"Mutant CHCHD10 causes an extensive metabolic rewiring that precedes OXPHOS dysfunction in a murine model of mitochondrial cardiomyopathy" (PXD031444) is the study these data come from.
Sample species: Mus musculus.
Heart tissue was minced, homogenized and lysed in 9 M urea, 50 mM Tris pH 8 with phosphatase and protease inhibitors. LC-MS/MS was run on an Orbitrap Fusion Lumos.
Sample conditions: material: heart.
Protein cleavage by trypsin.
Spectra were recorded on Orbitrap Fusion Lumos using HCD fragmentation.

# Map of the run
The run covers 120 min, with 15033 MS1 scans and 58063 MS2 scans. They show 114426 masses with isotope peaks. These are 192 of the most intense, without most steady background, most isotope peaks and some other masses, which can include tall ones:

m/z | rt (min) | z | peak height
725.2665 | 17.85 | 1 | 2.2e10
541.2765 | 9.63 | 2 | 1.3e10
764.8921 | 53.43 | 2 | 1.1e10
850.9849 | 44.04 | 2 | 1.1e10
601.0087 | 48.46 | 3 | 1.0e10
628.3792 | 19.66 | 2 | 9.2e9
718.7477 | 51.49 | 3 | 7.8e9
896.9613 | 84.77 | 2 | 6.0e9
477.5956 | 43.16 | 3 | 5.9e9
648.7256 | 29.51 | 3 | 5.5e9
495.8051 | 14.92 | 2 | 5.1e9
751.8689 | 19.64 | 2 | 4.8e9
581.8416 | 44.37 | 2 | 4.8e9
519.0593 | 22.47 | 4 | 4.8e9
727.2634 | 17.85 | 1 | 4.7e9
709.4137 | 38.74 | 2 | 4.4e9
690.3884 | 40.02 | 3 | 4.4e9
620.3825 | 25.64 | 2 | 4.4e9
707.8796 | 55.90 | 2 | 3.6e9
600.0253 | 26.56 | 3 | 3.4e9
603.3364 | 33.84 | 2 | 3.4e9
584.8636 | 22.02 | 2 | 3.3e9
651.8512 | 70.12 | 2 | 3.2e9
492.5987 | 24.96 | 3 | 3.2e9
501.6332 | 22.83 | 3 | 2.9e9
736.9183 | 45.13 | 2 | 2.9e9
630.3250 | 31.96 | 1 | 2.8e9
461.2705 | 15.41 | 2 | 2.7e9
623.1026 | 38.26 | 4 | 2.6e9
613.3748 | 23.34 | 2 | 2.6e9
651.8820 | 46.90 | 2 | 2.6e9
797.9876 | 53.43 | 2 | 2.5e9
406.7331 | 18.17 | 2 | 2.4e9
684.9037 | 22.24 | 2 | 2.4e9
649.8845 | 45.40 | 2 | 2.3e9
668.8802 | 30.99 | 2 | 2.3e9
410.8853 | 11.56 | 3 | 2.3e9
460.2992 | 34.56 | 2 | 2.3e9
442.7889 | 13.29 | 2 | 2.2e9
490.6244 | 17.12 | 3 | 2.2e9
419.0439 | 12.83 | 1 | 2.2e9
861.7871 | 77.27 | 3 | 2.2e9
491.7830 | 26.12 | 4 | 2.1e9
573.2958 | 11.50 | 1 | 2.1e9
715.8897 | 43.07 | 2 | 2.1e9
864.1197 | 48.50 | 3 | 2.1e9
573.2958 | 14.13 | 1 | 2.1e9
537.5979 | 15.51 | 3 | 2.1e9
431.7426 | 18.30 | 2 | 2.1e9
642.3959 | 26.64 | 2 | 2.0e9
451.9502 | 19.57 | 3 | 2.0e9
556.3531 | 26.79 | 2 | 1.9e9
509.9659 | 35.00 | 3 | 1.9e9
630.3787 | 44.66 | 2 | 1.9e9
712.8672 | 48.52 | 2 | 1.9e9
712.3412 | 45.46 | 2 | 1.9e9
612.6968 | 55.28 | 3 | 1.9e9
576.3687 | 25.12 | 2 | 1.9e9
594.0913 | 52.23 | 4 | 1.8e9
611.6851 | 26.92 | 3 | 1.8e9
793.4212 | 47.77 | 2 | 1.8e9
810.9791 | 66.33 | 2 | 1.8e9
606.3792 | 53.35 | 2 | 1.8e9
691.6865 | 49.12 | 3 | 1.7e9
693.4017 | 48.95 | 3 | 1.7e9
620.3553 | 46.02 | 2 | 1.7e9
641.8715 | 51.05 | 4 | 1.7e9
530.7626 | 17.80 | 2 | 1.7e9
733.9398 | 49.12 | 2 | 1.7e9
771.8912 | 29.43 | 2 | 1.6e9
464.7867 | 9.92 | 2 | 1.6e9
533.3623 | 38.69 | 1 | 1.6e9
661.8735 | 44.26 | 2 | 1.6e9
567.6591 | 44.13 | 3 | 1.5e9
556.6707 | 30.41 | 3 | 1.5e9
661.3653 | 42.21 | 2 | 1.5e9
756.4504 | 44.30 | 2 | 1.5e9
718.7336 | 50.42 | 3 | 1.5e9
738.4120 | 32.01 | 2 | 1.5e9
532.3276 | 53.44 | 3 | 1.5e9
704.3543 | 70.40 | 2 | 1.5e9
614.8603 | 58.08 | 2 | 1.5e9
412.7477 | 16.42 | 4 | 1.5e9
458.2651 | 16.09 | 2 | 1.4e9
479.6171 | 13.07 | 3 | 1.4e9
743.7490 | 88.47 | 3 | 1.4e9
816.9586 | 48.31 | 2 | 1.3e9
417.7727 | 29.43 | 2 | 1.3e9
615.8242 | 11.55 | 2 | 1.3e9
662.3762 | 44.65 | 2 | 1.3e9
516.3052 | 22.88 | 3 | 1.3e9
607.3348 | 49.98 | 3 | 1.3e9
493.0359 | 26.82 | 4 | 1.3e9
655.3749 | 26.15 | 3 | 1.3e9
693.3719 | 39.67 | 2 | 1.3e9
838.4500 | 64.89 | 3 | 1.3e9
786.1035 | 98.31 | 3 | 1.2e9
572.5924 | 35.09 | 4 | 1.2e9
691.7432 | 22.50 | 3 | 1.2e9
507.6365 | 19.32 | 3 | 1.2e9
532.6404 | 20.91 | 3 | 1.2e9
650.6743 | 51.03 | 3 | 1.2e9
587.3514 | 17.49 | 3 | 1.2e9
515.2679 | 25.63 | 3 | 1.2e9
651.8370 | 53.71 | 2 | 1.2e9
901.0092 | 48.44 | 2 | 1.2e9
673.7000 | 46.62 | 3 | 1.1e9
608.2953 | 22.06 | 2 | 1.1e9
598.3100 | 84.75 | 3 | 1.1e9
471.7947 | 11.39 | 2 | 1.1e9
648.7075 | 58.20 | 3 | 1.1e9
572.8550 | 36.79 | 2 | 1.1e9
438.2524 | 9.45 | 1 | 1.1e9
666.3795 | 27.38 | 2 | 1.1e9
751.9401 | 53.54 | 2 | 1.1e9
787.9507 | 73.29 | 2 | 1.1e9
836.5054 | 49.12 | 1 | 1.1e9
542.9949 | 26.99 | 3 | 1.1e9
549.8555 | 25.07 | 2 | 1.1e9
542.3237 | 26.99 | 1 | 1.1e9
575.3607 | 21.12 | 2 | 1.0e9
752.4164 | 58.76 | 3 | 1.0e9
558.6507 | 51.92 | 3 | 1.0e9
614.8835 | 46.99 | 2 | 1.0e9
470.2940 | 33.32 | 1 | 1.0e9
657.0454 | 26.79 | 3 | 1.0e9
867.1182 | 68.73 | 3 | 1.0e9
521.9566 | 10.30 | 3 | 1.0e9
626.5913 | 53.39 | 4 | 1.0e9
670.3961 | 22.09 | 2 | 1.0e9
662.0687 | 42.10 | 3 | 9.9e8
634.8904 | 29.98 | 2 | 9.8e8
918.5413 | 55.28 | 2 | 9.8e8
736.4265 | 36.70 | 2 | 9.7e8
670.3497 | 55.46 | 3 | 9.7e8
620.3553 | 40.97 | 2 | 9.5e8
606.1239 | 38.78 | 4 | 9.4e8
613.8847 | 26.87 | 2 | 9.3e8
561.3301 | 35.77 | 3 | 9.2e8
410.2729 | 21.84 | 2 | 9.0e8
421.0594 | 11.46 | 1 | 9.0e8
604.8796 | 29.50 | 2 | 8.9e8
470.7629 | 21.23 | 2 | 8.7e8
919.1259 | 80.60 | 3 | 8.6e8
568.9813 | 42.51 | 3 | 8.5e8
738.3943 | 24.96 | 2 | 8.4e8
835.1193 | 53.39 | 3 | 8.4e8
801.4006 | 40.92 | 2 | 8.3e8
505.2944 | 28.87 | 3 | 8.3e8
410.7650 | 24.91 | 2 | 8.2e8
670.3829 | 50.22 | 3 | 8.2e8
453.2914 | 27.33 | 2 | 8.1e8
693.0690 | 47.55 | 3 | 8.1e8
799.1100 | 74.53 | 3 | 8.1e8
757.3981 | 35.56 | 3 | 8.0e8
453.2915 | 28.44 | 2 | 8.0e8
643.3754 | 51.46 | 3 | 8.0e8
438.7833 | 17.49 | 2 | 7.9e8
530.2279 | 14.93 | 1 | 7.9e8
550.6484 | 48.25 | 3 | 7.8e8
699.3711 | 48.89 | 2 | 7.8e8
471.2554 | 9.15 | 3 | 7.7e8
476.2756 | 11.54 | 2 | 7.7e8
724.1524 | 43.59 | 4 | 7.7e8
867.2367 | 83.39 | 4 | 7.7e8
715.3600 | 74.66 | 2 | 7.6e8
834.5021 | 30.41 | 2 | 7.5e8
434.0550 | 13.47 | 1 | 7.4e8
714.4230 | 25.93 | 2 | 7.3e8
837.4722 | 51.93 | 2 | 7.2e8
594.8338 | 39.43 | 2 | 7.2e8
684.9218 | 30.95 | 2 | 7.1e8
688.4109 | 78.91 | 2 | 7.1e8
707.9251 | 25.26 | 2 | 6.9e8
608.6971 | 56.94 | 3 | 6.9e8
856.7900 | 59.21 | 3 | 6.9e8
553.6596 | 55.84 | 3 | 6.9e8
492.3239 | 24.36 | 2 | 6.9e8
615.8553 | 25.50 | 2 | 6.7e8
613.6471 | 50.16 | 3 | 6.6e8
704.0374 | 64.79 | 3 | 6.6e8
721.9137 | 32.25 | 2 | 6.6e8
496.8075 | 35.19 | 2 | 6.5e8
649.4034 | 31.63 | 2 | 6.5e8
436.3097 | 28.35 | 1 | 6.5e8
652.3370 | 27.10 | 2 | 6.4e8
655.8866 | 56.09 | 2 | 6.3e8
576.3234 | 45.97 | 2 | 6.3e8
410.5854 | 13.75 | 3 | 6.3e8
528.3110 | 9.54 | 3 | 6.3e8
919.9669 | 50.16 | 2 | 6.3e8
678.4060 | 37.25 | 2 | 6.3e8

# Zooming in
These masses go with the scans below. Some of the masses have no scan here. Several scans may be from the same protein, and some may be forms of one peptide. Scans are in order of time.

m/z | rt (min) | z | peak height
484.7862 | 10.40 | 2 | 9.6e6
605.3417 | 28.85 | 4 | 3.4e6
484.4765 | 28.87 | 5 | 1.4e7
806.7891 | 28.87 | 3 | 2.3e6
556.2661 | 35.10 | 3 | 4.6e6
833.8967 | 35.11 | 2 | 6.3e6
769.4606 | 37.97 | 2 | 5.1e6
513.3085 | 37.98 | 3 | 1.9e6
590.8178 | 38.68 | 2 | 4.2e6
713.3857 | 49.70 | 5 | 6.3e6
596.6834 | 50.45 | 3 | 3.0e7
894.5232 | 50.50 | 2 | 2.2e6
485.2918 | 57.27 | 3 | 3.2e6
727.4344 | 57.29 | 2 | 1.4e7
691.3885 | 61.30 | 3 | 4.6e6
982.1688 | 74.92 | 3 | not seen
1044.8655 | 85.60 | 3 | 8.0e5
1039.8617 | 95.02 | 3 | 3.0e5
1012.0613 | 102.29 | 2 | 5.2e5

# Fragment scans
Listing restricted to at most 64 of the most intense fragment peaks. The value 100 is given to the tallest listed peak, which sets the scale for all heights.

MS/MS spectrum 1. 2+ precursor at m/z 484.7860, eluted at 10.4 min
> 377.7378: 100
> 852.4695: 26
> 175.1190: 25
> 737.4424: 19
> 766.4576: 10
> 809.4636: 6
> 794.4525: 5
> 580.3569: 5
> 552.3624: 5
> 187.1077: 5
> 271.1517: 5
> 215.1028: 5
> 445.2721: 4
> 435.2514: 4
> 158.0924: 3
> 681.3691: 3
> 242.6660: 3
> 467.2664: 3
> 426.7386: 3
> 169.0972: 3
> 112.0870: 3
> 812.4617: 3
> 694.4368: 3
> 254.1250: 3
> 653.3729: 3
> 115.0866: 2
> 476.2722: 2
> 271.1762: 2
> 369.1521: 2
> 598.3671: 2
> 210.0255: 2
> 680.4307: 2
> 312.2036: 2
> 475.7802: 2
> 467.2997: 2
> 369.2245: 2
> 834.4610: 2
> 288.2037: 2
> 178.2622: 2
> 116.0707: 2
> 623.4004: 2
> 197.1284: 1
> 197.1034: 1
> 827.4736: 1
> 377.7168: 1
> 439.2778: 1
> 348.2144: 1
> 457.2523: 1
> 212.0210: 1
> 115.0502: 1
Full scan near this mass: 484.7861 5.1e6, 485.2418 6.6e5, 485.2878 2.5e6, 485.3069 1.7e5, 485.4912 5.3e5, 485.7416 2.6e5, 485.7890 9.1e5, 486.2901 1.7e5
Peptide: VDGGRPVLR
Estimated confidence: 0.99
Protein: Basement membrane-specific heparan sulfate proteoglycan core protein (Hspg2, E9PZ16)
Peak assignments:
* 175.1190 = y1
* 288.2037 = y2
* 242.6660 = y4^2+
* 377.7378 = y7^2+
* 435.2514 = y8^2+
* 215.1028 = b2
* 681.3691 = b7
* 794.4525 = b8
* 158.0924 = y1-17
* 271.1762 = y2-17
* 467.2997 = y4-17
* 623.4004 = y5-17
* 312.2036 = y5-17^2+
* 737.4424 = y7-17
* 369.2245 = y7-17^2+
* 852.4695 = y8-17
* 426.7386 = y8-17^2+
* 187.1077 = a2
* 653.3729 = a7
* 766.4576 = a8
* 475.7802 = precursor-18^2+
* 476.2722 = precursor-17^2+
* 115.0502 = internal GG
* 197.1284 = internal PV
* 271.1517 = internal GGR
* 112.0870 = immonium R-17

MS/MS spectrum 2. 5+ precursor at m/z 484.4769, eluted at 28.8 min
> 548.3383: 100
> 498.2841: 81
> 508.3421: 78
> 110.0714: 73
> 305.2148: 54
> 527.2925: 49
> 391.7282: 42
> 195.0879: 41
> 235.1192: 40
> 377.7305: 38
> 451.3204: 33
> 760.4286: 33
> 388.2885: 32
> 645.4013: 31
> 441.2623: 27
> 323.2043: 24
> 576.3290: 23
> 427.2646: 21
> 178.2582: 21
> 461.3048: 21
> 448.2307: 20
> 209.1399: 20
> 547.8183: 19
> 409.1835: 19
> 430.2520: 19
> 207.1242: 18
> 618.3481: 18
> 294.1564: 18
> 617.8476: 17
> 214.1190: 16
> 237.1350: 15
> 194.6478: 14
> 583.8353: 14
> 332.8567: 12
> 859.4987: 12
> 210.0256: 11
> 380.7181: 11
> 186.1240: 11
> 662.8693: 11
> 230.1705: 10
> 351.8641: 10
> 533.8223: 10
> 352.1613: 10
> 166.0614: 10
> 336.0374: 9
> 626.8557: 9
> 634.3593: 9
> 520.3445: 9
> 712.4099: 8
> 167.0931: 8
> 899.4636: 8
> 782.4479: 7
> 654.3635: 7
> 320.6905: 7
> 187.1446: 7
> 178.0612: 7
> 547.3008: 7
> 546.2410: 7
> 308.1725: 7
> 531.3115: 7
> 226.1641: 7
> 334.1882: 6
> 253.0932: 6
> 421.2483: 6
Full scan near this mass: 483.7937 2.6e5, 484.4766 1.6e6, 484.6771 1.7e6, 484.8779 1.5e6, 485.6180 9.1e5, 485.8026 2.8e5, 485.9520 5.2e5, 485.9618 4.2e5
Peptide: DK(+304.21)PHVNVGTIGHVDHGK(+304.21)
Estimated confidence: 0.99
Protein: Elongation factor Tu, mitochondrial (Tufm, Q8BFR5)
Peak assignments:
* 451.3204 = y1
* 226.1641 = y1^2+
* 508.3421 = y2
* 760.4286 = y4
* 380.7181 = y4^2+
* 859.4987 = y5
* 430.2520 = y5^2+
* 332.8567 = y6^3+
* 527.2925 = y7^2+
* 351.8641 = y7^3+
* 583.8353 = y8^2+
* 634.3593 = y9^2+
* 662.8693 = y10^2+
* 712.4099 = y11^2+
* 548.3383 = b2
* 782.4479 = b4
* 391.7282 = b4^2+
* 441.2623 = b5^2+
* 498.2841 = b6^2+
* 547.8183 = b7^2+
* 576.3290 = b8^2+
* 626.8557 = b9^2+
* 421.2483 = y5-18^2+
* 531.3115 = b2-17
* 617.8476 = b9-18^2+
* 520.3445 = a2
* 167.0931 = internal GH-28
* 186.1240 = internal VN-28
* 195.0879 = internal GH
* 207.1242 = internal PH-28
* 209.1399 = internal HV-28
* 214.1190 = internal VN
* 235.1192 = internal PH
* 237.1350 = internal HV
* 253.0932 = internal DH
* 294.1564 = internal GHV
* 308.1725 = internal IGH
* 334.1882 = internal PHV
* 352.1613 = internal HVD
* 409.1835 = internal GHVD
* 448.2307 = internal PHVN
* 547.3008 = internal PHVNV
* 110.0714 = immonium H
* 305.2148 = tag ion
* 618.3481 = b9-18^2+ isotope

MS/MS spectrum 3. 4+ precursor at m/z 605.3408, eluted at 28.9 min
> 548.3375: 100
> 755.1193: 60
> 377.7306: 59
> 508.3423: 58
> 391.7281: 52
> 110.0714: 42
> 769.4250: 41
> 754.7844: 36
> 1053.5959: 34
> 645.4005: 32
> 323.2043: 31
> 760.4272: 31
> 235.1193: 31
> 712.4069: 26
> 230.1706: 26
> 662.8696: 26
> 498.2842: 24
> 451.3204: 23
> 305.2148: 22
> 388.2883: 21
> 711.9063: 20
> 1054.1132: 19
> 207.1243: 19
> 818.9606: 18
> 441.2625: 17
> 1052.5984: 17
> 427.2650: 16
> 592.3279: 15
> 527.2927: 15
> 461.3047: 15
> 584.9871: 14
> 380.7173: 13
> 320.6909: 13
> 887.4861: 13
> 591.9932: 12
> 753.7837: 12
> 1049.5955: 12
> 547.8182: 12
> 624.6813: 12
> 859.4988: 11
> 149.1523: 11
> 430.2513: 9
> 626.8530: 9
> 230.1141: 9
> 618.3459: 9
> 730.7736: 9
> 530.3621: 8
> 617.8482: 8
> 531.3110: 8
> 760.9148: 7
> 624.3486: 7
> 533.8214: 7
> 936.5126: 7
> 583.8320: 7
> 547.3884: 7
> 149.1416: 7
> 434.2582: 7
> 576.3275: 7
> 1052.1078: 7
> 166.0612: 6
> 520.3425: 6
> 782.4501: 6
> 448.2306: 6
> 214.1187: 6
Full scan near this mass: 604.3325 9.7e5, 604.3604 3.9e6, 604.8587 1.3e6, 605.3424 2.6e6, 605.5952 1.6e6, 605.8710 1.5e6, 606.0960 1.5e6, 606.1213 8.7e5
The same neutral mass as scan 2, at another charge and at about the same time. Recurring here: that scan's y4, y4^2+, y5, y5^2+, y7^2+, y8^2+, y10^2+ and y11^2+.
Peptide: DK(+304.21)PHVNVGTIGHVDHGK(+304.21)
Estimated confidence: 0.99
Protein: Elongation factor Tu, mitochondrial (Tufm, Q8BFR5)
Peak assignments:
* 451.3204 = y1
* 508.3423 = y2
* 760.4272 = y4
* 380.7173 = y4^2+
* 859.4988 = y5
* 430.2513 = y5^2+
* 527.2927 = y7^2+
* 583.8320 = y8^2+
* 662.8696 = y10^2+
* 712.4069 = y11^2+
* 769.4250 = y12^2+
* 818.9606 = y13^2+
* 624.3486 = y15^3+
* 548.3375 = b2
* 782.4501 = b4
* 391.7281 = b4^2+
* 441.2625 = b5^2+
* 498.2842 = b6^2+
* 547.8182 = b7^2+
* 576.3275 = b8^2+
* 626.8530 = b9^2+
* 711.9063 = b11^2+
* 887.4861 = b14^2+
* 591.9932 = b14^3+
* 760.9148 = y12-17^2+
* 531.3110 = b2-17
* 617.8482 = b9-18^2+
* 618.3459 = b9-17^2+
* 520.3425 = a2
* 207.1243 = internal PH-28
* 214.1187 = internal VN
* 235.1193 = internal PH
* 448.2306 = internal PHVN
* 530.3621 = internal K(+304.21)P
* 110.0714 = immonium H
* 305.2148 = tag ion
* 592.3279 = b14^3+ isotope
* 624.6813 = y15^3+ isotope

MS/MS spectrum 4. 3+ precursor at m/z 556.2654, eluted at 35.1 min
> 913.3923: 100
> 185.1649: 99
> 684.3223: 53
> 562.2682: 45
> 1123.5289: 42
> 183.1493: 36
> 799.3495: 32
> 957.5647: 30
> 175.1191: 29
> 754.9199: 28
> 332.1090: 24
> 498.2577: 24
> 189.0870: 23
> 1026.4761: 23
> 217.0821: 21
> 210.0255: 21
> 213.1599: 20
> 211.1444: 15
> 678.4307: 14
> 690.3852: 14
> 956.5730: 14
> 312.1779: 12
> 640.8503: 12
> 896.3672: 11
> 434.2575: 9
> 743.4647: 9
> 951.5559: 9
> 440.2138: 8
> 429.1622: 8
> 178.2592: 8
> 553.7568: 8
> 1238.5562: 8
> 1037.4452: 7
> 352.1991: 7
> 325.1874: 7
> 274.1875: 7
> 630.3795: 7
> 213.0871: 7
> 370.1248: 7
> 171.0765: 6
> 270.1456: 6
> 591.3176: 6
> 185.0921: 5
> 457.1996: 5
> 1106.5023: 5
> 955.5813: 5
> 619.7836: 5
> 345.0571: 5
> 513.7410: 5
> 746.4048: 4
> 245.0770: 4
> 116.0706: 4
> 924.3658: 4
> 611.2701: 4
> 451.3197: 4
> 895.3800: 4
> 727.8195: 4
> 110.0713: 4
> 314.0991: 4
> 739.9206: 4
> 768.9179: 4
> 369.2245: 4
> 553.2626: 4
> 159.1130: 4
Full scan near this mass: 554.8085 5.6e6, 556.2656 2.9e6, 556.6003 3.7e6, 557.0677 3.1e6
Peptide: LVSEDPINDGEWHR
Estimated confidence: 0.99
Protein: Basement membrane-specific heparan sulfate proteoglycan core protein (Hspg2, E9PZ16)
Peak assignments:
* 175.1191 = y1
* 312.1779 = y2
* 498.2577 = y3
* 684.3223 = y5
* 799.3495 = y6
* 913.3923 = y7
* 457.1996 = y7^2+
* 1026.4761 = y8
* 513.7410 = y8^2+
* 1123.5289 = y9
* 562.2682 = y9^2+
* 1238.5562 = y10
* 619.7836 = y10^2+
* 727.8195 = y12^2+
* 213.1599 = b2
* 895.3800 = y7-18
* 896.3672 = y7-17
* 1106.5023 = y9-17
* 553.2626 = y9-18^2+
* 553.7568 = y9-17^2+
* 611.2701 = y10-17^2+
* 185.1649 = a2
* 183.1493 = internal PI-28
* 185.0921 = internal DP-28
* 189.0870 = internal SE-28
* 211.1444 = internal PI
* 213.0871 = internal DP
* 217.0821 = internal SE
* 245.0770 = internal ED
* 314.0991 = internal SED-18
* 325.1874 = internal PIN
* 332.1090 = internal SED
* 429.1622 = internal SEDP
* 440.2138 = internal DPIN
* 110.0713 = immonium H

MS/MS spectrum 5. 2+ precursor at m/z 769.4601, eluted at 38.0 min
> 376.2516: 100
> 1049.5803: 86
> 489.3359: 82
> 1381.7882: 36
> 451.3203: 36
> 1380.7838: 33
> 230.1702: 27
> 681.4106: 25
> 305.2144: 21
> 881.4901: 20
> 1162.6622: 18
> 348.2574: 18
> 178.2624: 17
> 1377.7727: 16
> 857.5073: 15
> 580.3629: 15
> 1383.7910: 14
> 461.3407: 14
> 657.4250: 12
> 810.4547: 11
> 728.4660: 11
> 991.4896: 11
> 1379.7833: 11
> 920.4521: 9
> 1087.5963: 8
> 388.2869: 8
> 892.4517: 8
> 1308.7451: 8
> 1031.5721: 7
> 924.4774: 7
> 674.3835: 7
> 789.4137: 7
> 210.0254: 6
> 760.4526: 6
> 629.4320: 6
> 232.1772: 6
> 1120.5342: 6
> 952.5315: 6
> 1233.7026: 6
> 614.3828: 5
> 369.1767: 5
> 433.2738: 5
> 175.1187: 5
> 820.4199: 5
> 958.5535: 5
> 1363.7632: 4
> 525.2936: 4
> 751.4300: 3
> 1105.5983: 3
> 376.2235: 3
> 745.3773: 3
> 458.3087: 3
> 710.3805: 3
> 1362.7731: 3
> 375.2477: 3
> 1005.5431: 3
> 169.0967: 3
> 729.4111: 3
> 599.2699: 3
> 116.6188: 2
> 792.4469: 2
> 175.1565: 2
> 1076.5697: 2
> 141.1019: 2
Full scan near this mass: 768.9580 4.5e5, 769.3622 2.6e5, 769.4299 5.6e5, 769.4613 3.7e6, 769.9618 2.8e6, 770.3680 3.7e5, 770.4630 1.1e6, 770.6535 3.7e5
Peptide: (+304.21)-ALPAAETEK(+304.21)
Estimated confidence: 0.99
Protein: NudC domain-containing protein 3 (Nudcd3, Q8R1N4)
Peak assignments:
* 451.3203 = y1
* 580.3629 = y2
* 681.4106 = y3
* 810.4547 = y4
* 881.4901 = y5
* 952.5315 = y6
* 1049.5803 = y7
* 525.2936 = y7^2+
* 1162.6622 = y8
* 376.2516 = b1
* 489.3359 = b2
* 657.4250 = b4
* 728.4660 = b5
* 857.5073 = b6
* 958.5535 = b7
* 1087.5963 = b8
* 792.4469 = y4-18
* 1031.5721 = y7-18
* 348.2574 = a1
* 461.3407 = a2
* 629.4320 = a4
* 760.4526 = precursor-18^2+
* 141.1019 = internal PA-28
* 169.0967 = internal PA
* 369.1767 = internal PAAE
* 599.2699 = internal PAAETE
* 305.2144 = tag ion

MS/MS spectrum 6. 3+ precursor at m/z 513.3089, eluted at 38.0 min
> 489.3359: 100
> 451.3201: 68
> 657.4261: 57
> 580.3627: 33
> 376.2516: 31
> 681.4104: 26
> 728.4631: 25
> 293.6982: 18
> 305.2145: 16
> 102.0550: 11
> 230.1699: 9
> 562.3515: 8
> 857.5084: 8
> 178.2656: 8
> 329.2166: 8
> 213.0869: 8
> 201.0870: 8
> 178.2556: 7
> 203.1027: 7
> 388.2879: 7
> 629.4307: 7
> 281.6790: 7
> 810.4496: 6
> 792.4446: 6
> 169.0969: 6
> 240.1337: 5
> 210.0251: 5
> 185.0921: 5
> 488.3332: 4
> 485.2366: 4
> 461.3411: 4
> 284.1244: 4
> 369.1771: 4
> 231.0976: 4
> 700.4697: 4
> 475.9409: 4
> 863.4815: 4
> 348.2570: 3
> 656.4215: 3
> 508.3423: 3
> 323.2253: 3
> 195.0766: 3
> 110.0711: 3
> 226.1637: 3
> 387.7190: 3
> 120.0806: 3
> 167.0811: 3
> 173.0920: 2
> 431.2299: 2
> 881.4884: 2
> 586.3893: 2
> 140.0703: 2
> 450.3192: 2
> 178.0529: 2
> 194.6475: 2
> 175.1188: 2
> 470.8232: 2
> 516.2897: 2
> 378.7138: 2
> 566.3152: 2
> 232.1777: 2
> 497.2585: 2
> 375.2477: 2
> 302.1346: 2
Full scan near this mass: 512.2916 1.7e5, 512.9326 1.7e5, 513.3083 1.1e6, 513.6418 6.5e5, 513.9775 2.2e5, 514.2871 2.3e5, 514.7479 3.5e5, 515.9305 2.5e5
The same neutral mass as scan 5, in a different charge state and at about the same time. The peaks in common include scan 5's b4, b5, b6, y1, y2, y3, y4 and y5.
Peptide: (+304.21)-ALPAAETEK(+304.21)
Estimated confidence: 0.99
Protein: NudC domain-containing protein 3 (Nudcd3, Q8R1N4)
Peak assignments:
* 451.3201 = y1
* 226.1637 = y1^2+
* 580.3627 = y2
* 681.4104 = y3
* 810.4496 = y4
* 881.4884 = y5
* 376.2516 = b1
* 489.3359 = b2
* 586.3893 = b3
* 657.4261 = b4
* 728.4631 = b5
* 857.5084 = b6
* 562.3515 = y2-18
* 281.6790 = y2-18^2+
* 792.4446 = y4-18
* 863.4815 = y5-18
* 516.2897 = y7-18^2+
* 348.2570 = a1
* 461.3411 = a2
* 629.4307 = a4
* 700.4697 = a5
* 169.0969 = internal PA
* 173.0920 = internal AE-28
* 201.0870 = internal AE
* 203.1027 = internal ET-28
* 213.0869 = internal ET-18
* 231.0976 = internal ET
* 240.1337 = internal PAA
* 284.1244 = internal AET-18
* 302.1346 = internal AET
* 369.1771 = internal PAAE
* 102.0550 = immonium E
* 305.2145 = tag ion

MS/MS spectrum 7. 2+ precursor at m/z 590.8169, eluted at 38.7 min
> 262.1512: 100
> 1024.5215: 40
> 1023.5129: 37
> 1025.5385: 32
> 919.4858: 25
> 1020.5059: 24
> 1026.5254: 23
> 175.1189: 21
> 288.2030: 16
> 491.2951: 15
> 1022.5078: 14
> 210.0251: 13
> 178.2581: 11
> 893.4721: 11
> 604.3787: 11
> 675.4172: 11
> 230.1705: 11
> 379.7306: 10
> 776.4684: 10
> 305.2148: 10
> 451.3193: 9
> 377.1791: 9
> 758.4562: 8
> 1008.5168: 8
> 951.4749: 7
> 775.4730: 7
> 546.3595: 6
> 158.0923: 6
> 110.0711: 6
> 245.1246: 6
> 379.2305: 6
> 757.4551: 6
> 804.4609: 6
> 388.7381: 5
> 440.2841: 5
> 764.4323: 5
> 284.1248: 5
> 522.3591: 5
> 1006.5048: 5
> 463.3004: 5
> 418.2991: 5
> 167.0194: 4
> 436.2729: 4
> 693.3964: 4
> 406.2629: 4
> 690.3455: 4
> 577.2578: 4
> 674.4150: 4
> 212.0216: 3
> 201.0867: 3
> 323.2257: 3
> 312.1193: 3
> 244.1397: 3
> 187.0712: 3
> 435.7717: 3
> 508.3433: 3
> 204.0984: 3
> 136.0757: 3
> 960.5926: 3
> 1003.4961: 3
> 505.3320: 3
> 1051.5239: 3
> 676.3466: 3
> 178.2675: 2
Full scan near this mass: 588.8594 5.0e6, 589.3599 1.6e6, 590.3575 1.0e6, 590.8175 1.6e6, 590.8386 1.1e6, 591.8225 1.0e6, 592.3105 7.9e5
Peptide: (+304.21)-WIAEDSR
Estimated confidence: 0.99
Protein: EKC/KEOPS complex subunit Lage3 (Lage3, Q9CR70)
Peak assignments:
* 175.1189 = y1
* 262.1512 = y2
* 377.1791 = y3
* 577.2578 = y5
* 690.3455 = y6
* 491.2951 = b1
* 604.3787 = b2
* 675.4172 = b3
* 804.4609 = b4
* 919.4858 = b5
* 158.0923 = y1-17
* 244.1397 = y2-18
* 245.1246 = y2-17
* 463.3004 = a1
* 776.4684 = a4
* 305.2148 = tag ion

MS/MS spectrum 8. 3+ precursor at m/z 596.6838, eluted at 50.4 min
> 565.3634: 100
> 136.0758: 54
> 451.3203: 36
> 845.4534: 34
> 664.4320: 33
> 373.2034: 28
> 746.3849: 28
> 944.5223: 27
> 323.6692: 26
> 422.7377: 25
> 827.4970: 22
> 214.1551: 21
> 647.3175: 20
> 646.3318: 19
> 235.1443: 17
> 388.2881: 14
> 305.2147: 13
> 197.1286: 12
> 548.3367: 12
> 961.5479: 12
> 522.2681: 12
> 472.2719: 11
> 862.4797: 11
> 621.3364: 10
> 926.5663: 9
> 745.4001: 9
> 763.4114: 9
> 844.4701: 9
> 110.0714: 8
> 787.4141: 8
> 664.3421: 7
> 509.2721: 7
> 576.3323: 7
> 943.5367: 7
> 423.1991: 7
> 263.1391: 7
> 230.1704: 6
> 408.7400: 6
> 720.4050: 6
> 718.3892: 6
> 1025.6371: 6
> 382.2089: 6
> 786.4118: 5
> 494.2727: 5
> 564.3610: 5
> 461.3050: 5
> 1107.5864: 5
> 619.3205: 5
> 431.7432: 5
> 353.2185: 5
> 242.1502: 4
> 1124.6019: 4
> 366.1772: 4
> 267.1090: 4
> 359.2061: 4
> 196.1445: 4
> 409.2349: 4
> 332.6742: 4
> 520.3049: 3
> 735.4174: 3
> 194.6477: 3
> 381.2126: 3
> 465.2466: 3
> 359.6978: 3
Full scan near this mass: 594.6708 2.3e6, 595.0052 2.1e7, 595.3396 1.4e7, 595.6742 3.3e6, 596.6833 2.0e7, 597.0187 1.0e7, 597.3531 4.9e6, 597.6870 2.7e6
Peptide: QIGVEHVVVYVNK(+304.21)
Estimated confidence: 0.99
Protein: Elongation factor Tu, mitochondrial (Tufm, Q8BFR5)
Peak assignments:
* 451.3203 = y1
* 565.3634 = y2
* 664.4320 = y3
* 827.4970 = y4
* 926.5663 = y5
* 1025.6371 = y6
* 242.1502 = b2
* 664.3421 = b6
* 332.6742 = b6^2+
* 763.4114 = b7
* 382.2089 = b7^2+
* 862.4797 = b8
* 431.7432 = b8^2+
* 961.5479 = b9
* 1124.6019 = b10
* 548.3367 = y2-17
* 381.2126 = b4-17
* 509.2721 = b5-18
* 646.3318 = b6-18
* 647.3175 = b6-17
* 323.6692 = b6-18^2+
* 745.4001 = b7-18
* 746.3849 = b7-17
* 373.2034 = b7-18^2+
* 844.4701 = b8-18
* 845.4534 = b8-17
* 422.7377 = b8-18^2+
* 943.5367 = b9-18
* 944.5223 = b9-17
* 472.2719 = b9-18^2+
* 1107.5864 = b10-17
* 214.1551 = a2
* 735.4174 = a7
* 235.1443 = internal VY-28
* 263.1391 = internal VY
* 267.1090 = internal EH
* 366.1772 = internal VEH
* 423.1991 = internal GVEH
* 465.2466 = internal VEHV
* 110.0714 = immonium H
* 136.0758 = immonium Y
* 305.2147 = tag ion

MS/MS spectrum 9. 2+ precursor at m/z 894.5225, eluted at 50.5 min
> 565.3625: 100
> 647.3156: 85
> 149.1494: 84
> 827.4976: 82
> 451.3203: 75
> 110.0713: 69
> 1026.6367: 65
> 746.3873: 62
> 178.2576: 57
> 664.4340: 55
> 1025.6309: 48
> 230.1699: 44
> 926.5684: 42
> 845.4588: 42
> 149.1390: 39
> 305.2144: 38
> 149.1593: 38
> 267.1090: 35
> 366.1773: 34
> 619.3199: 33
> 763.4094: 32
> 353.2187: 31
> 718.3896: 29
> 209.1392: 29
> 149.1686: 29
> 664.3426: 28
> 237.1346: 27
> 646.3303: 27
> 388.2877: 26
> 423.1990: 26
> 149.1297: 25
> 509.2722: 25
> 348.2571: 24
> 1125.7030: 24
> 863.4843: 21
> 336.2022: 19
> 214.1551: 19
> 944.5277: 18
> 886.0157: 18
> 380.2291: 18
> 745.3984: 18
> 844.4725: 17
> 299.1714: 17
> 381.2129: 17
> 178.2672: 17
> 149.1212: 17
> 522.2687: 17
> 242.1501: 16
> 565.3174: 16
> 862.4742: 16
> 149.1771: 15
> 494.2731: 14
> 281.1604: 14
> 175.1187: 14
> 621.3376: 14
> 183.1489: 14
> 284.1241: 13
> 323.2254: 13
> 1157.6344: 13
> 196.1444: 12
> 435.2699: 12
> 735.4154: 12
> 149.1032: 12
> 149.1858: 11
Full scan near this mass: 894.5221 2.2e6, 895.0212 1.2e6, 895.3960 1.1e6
The same neutral mass as scan 8, in a different charge state and at about the same time. The peaks in common include that scan's b7, b8, y1, y2, y3, y4, y5 and y6.
Peptide: QIGVEHVVVYVNK(+304.21)
Estimated confidence: 0.99
Protein: Elongation factor Tu, mitochondrial (Tufm, Q8BFR5)
Peak assignments:
* 451.3203 = y1
* 565.3625 = y2
* 664.4340 = y3
* 827.4976 = y4
* 926.5684 = y5
* 1025.6309 = y6
* 242.1501 = b2
* 299.1714 = b3
* 664.3426 = b6
* 763.4094 = b7
* 862.4742 = b8
* 281.1604 = b3-18
* 380.2291 = b4-18
* 381.2129 = b4-17
* 509.2722 = b5-18
* 646.3303 = b6-18
* 647.3156 = b6-17
* 745.3984 = b7-18
* 746.3873 = b7-17
* 844.4725 = b8-18
* 845.4588 = b8-17
* 944.5277 = b9-17
* 214.1551 = a2
* 735.4154 = a7
* 886.0157 = precursor-17^2+
* 209.1392 = internal HV-28
* 237.1346 = internal HV
* 267.1090 = internal EH
* 336.2022 = internal HVV
* 366.1773 = internal VEH
* 423.1990 = internal GVEH
* 435.2699 = internal HVVV
* 110.0713 = immonium H
* 305.2144 = tag ion

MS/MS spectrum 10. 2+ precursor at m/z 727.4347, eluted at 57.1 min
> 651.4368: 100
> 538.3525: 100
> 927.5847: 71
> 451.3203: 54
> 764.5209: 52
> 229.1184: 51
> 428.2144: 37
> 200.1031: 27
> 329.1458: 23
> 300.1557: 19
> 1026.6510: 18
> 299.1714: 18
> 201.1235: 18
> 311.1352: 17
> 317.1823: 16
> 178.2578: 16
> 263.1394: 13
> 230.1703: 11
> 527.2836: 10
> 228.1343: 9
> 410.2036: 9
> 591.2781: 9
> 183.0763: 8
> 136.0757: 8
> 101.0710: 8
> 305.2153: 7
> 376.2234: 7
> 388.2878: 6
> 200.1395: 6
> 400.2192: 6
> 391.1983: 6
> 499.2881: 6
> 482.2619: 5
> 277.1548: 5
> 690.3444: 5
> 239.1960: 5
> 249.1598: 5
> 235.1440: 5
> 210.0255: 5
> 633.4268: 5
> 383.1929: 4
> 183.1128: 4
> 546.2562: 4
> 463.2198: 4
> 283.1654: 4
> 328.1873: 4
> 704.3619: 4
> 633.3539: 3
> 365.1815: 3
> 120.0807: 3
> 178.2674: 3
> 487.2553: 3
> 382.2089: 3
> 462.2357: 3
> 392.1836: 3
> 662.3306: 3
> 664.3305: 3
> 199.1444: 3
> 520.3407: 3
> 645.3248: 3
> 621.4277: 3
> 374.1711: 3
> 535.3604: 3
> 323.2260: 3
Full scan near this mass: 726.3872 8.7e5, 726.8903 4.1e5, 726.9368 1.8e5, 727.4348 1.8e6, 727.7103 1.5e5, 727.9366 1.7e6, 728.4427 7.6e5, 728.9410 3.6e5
Peptide: VEAQVYILSK(+304.21)
Estimated confidence: 0.99
Protein: Elongation factor Tu, mitochondrial (Tufm, Q8BFR5)
Peak assignments:
* 451.3203 = y1
* 538.3525 = y2
* 651.4368 = y3
* 764.5209 = y4
* 927.5847 = y5
* 1026.6510 = y6
* 229.1184 = b2
* 300.1557 = b3
* 428.2144 = b4
* 527.2836 = b5
* 690.3444 = b6
* 520.3407 = y2-18
* 633.4268 = y3-18
* 410.2036 = b4-18
* 201.1235 = a2
* 400.2192 = a4
* 499.2881 = a5
* 200.1031 = internal AQ
* 200.1395 = internal QV-28
* 228.1343 = internal QV
* 235.1440 = internal VY-28
* 249.1598 = internal YI-28
* 263.1394 = internal VY
* 277.1548 = internal YI
* 299.1714 = internal AQV
* 311.1352 = internal EAQ-18
* 329.1458 = internal EAQ
* 376.2234 = internal VYI
* 391.1983 = internal QVY
* 462.2357 = internal AQVY
* 101.0710 = immonium Q
* 136.0757 = immonium Y
* 305.2153 = tag ion

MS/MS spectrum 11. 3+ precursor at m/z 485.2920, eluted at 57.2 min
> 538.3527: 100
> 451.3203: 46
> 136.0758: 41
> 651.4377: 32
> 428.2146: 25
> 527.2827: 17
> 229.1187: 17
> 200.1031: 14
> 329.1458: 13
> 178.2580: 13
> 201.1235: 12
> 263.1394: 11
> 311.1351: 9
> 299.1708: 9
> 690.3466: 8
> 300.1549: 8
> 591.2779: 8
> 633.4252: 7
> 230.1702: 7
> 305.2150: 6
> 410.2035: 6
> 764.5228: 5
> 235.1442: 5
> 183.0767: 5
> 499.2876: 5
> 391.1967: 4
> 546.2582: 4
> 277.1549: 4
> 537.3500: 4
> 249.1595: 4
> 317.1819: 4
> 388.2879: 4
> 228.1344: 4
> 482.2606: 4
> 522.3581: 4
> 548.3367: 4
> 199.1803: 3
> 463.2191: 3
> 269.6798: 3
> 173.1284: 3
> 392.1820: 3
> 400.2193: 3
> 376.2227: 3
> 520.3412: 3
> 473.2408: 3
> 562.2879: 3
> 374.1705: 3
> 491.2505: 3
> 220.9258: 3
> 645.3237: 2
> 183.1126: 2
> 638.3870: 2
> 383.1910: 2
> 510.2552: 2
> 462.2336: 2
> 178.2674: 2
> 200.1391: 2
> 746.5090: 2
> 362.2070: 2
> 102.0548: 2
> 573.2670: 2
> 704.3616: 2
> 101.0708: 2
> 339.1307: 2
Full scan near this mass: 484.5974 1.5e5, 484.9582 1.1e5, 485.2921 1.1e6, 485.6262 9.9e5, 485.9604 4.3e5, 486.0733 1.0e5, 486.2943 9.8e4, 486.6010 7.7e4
The same neutral mass as scan 10, in a different charge state and at about the same time. Recurring here: scan 10's b3, b4, b5, b6, y1, y2, y3 and y4.
Peptide: VEAQVYILSK(+304.21)
Estimated confidence: 0.99
Protein: Elongation factor Tu, mitochondrial (Tufm, Q8BFR5)
Peak assignments:
* 451.3203 = y1
* 538.3527 = y2
* 269.6798 = y2^2+
* 651.4377 = y3
* 764.5228 = y4
* 229.1187 = b2
* 300.1549 = b3
* 428.2146 = b4
* 527.2827 = b5
* 690.3466 = b6
* 520.3412 = y2-18
* 633.4252 = y3-18
* 746.5090 = y4-18
* 410.2035 = b4-18
* 510.2552 = b5-17
* 201.1235 = a2
* 400.2193 = a4
* 499.2876 = a5
* 200.1031 = internal AQ
* 200.1391 = internal QV-28
* 228.1344 = internal QV
* 235.1442 = internal VY-28
* 249.1595 = internal YI-28
* 263.1394 = internal VY
* 277.1549 = internal YI
* 299.1708 = internal AQV
* 311.1351 = internal EAQ-18
* 329.1458 = internal EAQ
* 376.2227 = internal VYI
* 391.1967 = internal QVY
* 462.2336 = internal AQVY
* 101.0708 = immonium Q
* 102.0548 = immonium E
* 136.0758 = immonium Y
* 305.2150 = tag ion

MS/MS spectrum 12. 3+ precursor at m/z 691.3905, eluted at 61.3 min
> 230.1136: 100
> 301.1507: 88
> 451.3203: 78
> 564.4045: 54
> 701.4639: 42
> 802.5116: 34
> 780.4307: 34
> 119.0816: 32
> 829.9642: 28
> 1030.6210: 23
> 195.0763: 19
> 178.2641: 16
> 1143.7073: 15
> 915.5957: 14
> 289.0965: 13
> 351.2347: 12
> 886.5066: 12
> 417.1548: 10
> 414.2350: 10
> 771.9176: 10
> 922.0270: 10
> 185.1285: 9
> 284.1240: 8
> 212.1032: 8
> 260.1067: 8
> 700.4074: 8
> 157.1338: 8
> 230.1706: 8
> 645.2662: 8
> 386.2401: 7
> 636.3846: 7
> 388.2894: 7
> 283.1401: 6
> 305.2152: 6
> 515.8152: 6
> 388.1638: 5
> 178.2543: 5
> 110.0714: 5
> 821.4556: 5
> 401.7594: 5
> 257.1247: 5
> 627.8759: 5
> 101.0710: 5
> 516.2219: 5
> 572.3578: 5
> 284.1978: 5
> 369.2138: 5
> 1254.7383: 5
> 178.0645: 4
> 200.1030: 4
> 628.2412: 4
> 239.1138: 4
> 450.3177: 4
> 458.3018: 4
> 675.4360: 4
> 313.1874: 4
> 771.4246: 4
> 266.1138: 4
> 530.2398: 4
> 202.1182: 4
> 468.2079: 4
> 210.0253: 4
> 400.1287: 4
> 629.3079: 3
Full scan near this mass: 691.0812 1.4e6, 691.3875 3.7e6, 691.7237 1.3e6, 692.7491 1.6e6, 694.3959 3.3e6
Peptide: TQAIVC(+57.02)QQLDLTHLK(+304.21)
Estimated confidence: 0.99
Protein: ATP-binding cassette sub-family E member 1 (Abce1, P61222)
Peak assignments:
* 451.3203 = y1
* 564.4045 = y2
* 701.4639 = y3
* 351.2347 = y3^2+
* 802.5116 = y4
* 401.7594 = y4^2+
* 915.5957 = y5
* 458.3018 = y5^2+
* 1030.6210 = y6
* 515.8152 = y6^2+
* 1143.7073 = y7
* 572.3578 = y7^2+
* 636.3846 = y8^2+
* 780.4307 = y10^2+
* 829.9642 = y11^2+
* 886.5066 = y12^2+
* 922.0270 = y13^2+
* 230.1136 = b2
* 301.1507 = b3
* 414.2350 = b4
* 1254.7383 = y8-17
* 627.8759 = y8-17^2+
* 771.4246 = y10-18^2+
* 771.9176 = y10-17^2+
* 821.4556 = y11-17^2+
* 212.1032 = b2-18
* 283.1401 = b3-18
* 284.1240 = b3-17
* 202.1182 = a2
* 386.2401 = a4
* 157.1338 = internal AI-28
* 185.1285 = internal AI
* 200.1030 = internal QA
* 239.1138 = internal TH
* 257.1247 = internal QQ
* 260.1067 = internal VC(+57.02)
* 284.1978 = internal AIV
* 289.0965 = internal C(+57.02)Q
* 313.1874 = internal QAI
* 388.1638 = internal VC(+57.02)Q
* 417.1548 = internal C(+57.02)QQ
* 516.2219 = internal VC(+57.02)QQ
* 530.2398 = internal C(+57.02)QQL
* 101.0710 = immonium Q
* 110.0714 = immonium H
* 305.2152 = tag ion

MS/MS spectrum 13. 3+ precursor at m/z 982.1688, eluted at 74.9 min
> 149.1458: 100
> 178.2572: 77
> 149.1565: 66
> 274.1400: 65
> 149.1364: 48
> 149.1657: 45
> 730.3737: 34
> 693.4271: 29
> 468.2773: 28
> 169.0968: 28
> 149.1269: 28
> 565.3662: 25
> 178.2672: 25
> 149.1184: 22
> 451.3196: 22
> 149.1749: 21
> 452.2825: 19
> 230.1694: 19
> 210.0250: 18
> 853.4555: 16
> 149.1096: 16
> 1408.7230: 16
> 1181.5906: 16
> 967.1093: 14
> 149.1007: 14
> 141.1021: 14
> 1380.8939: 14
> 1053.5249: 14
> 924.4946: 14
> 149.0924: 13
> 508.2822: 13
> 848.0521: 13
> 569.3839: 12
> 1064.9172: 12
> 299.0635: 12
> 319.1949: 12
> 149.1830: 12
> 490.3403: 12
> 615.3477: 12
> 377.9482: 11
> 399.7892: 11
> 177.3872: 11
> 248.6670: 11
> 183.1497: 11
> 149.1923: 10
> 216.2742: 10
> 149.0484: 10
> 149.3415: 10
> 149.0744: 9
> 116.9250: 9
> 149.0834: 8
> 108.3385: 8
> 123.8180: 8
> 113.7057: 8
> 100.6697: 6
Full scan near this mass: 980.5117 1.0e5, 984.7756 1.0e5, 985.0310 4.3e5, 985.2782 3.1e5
Peptide: (+304.21)-FLQC(+57.02)AEQVQPPSSPTTGEAQPLPAS
Estimated confidence: 0.90
Protein: Coiled-coil-helix-coiled-coil-helix domain-containing protein 5 (Chchd5, Q9CQP3)
Peak assignments:
* 274.1400 = y3
* 452.2825 = b1
* 565.3662 = b2
* 693.4271 = b3
* 853.4555 = b4
* 924.4946 = b5
* 1053.5249 = b6
* 1181.5906 = b7
* 1408.7230 = b9

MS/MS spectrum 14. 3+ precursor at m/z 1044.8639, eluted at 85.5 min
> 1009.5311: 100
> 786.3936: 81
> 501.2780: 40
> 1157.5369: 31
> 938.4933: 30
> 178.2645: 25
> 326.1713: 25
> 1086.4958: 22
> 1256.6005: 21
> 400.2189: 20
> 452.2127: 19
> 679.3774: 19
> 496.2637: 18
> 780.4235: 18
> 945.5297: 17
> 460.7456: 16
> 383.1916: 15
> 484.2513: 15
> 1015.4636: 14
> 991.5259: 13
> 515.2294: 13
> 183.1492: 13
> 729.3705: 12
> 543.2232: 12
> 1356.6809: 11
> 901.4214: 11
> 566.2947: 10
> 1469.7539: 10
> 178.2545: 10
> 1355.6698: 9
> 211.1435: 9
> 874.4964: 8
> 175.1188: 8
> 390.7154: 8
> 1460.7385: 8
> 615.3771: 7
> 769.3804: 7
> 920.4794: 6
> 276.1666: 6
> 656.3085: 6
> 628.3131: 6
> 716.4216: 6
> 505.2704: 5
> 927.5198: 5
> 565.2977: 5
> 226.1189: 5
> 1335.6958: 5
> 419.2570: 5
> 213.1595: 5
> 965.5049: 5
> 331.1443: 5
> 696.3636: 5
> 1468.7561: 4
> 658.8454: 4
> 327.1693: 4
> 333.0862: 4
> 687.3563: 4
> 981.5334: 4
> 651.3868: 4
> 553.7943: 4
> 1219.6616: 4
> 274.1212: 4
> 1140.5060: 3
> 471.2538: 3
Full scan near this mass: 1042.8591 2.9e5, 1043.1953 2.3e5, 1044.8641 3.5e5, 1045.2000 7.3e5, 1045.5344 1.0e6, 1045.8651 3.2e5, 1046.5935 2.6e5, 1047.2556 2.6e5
Peptide: (+304.21)-NM(+15.99)ITGTAPLDGC(+57.02)ILVVAANDGPMPQTR
Estimated confidence: 0.99
Protein: Elongation factor Tu, mitochondrial (Tufm, Q8BFR5)
Peak assignments:
* 175.1188 = y1
* 276.1666 = y2
* 501.2780 = y4
* 729.3705 = y6
* 786.3936 = y7
* 901.4214 = y8
* 1015.4636 = y9
* 1086.4958 = y10
* 1157.5369 = y11
* 1256.6005 = y12
* 1355.6698 = y13
* 1468.7561 = y14
* 419.2570 = b1
* 566.2947 = b2
* 679.3774 = b3
* 780.4235 = b4
* 938.4933 = b6
* 1009.5311 = b7
* 1219.6616 = b9
* 484.2513 = y4-17
* 1140.5060 = y11-17
* 615.3771 = b3-64
* 716.4216 = b4-64
* 874.4964 = b6-64
* 920.4794 = b6-18
* 945.5297 = b7-64
* 991.5259 = b7-18
* 651.3868 = a3
* 981.5334 = a7
* 183.1492 = internal PL-28
* 211.1435 = internal PL
* 213.1595 = internal LV
* 226.1189 = internal PQ
* 274.1212 = internal C(+57.02)I
* 326.1713 = internal PLD
* 331.1443 = internal GC(+57.02)I
* 333.0862 = internal DGC(+57.02)
* 383.1916 = internal PLDG
* 543.2232 = internal PLDGC(+57.02)
* 656.3085 = internal PLDGC(+57.02)I
* 1356.6809 = y13 isotope

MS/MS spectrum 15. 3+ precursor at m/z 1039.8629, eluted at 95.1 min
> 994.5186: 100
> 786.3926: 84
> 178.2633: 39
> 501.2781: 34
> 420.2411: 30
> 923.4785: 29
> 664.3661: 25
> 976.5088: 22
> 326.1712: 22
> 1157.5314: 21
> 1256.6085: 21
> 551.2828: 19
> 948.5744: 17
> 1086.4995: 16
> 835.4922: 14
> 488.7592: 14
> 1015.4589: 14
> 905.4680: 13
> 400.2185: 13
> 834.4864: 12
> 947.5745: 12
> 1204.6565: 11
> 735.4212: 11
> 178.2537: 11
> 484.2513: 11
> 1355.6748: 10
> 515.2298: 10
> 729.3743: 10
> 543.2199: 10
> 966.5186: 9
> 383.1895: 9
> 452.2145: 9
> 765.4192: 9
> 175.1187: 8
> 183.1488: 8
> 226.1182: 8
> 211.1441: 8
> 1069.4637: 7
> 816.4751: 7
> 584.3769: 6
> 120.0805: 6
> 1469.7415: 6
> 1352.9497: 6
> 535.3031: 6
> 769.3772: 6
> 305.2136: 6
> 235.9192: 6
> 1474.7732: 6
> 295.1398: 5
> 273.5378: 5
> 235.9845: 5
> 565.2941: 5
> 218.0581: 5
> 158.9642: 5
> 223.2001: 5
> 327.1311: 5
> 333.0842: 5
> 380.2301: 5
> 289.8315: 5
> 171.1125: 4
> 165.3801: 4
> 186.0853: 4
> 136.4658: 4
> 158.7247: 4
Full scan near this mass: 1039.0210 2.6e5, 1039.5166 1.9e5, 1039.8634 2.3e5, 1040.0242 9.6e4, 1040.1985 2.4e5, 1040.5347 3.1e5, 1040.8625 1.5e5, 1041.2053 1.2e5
Against scan 14, the neutral mass is about 15.00 Da lighter. Shared peaks include scan 14's y4, y6, y7, y9, y10, y11, y12 and y13. Shifted by that mass: that scan's b2 to 551.2828, b3 to 664.3661, b4 to 765.4192, b6 to 923.4785, b7 to 994.5186.
Peptide: (+304.21)-N(+0.98)MITGTAPLDGC(+57.02)ILVVAANDGPMPQTR
Estimated confidence: 0.99
Protein: Elongation factor Tu, mitochondrial (Tufm, Q8BFR5)
Peak assignments:
* 175.1187 = y1
* 501.2781 = y4
* 729.3743 = y6
* 786.3926 = y7
* 1015.4589 = y9
* 1086.4995 = y10
* 1157.5314 = y11
* 1256.6085 = y12
* 1355.6748 = y13
* 420.2411 = b1
* 551.2828 = b2
* 664.3661 = b3
* 765.4192 = b4
* 923.4785 = b6
* 994.5186 = b7
* 1204.6565 = b9
* 484.2513 = y4-17
* 1069.4637 = y10-17
* 905.4680 = b6-18
* 976.5088 = b7-18
* 966.5186 = a7
* 171.1125 = internal VA
* 183.1488 = internal PL-28
* 186.0853 = internal AN
* 211.1441 = internal PL
* 218.0581 = internal GC(+57.02)
* 226.1182 = internal PQ
* 326.1712 = internal PLD
* 333.0842 = internal DGC(+57.02)
* 383.1895 = internal PLDG
* 543.2199 = internal PLDGC(+57.02)
* 305.2136 = tag ion

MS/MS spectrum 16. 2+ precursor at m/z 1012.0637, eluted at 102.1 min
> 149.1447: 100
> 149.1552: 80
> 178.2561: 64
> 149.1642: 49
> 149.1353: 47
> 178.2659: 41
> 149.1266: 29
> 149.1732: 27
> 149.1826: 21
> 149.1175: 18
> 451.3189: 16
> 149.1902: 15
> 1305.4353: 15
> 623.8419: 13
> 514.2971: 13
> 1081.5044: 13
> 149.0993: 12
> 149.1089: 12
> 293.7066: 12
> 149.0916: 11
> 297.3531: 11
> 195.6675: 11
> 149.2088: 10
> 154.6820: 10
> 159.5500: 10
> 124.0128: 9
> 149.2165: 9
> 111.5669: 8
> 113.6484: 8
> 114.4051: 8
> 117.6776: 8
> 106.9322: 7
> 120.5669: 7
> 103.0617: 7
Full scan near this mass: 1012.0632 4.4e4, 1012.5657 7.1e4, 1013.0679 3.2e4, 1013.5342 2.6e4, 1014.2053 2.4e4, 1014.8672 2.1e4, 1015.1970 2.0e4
Peptide: no peptide assigned

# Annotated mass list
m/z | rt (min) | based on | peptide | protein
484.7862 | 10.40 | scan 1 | VDGGRPVLR | Hspg2
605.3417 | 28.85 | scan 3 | DK(+304.21)PHVNVGTIGHVDHGK(+304.21) | Tufm
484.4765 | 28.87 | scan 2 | DK(+304.21)PHVNVGTIGHVDHGK(+304.21) | Tufm
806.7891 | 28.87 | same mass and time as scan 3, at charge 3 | DK(+304.21)PHVNVGTIGHVDHGK(+304.21) | Tufm
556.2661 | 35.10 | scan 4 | LVSEDPINDGEWHR | Hspg2
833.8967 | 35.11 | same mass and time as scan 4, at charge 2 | LVSEDPINDGEWHR | Hspg2
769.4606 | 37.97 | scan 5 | (+304.21)-ALPAAETEK(+304.21) | Nudcd3
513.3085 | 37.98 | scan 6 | (+304.21)-ALPAAETEK(+304.21) | Nudcd3
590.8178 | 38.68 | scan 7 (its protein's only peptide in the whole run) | (+304.21)-WIAEDSR | Lage3 (rests on one peptide)
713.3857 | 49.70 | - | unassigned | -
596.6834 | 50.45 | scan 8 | QIGVEHVVVYVNK(+304.21) | Tufm
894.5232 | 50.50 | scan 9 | QIGVEHVVVYVNK(+304.21) | Tufm
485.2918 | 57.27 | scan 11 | VEAQVYILSK(+304.21) | Tufm
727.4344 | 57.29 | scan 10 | VEAQVYILSK(+304.21) | Tufm
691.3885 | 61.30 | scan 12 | TQAIVC(+57.02)QQLDLTHLK(+304.21) | Abce1
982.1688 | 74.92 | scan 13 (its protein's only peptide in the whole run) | (+304.21)-FLQC(+57.02)AEQVQPPSSPTTGEAQPLPAS | Chchd5 (rests on one peptide)
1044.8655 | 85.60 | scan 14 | (+304.21)-NM(+15.99)ITGTAPLDGC(+57.02)ILVVAANDGPMPQTR | Tufm
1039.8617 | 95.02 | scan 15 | (+304.21)-N(+0.98)MITGTAPLDGC(+57.02)ILVVAANDGPMPQTR | Tufm
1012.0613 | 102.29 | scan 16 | unassigned | -

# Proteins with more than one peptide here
- Scans 1 and 4: 2 peptides of Basement membrane-specific heparan sulfate proteoglycan core protein (Hspg2, E9PZ16). These scans cover residues 4022-4030 and 4274-4287 of its 4383 residues.
- Scans 2, 3, 8, 9, 10, 11, 14 and 15: 4 peptides of Elongation factor Tu, mitochondrial (Tufm, Q8BFR5). These scans cover residues 54-70, 136-162, 170-182 and 352-361 of its 452 residues.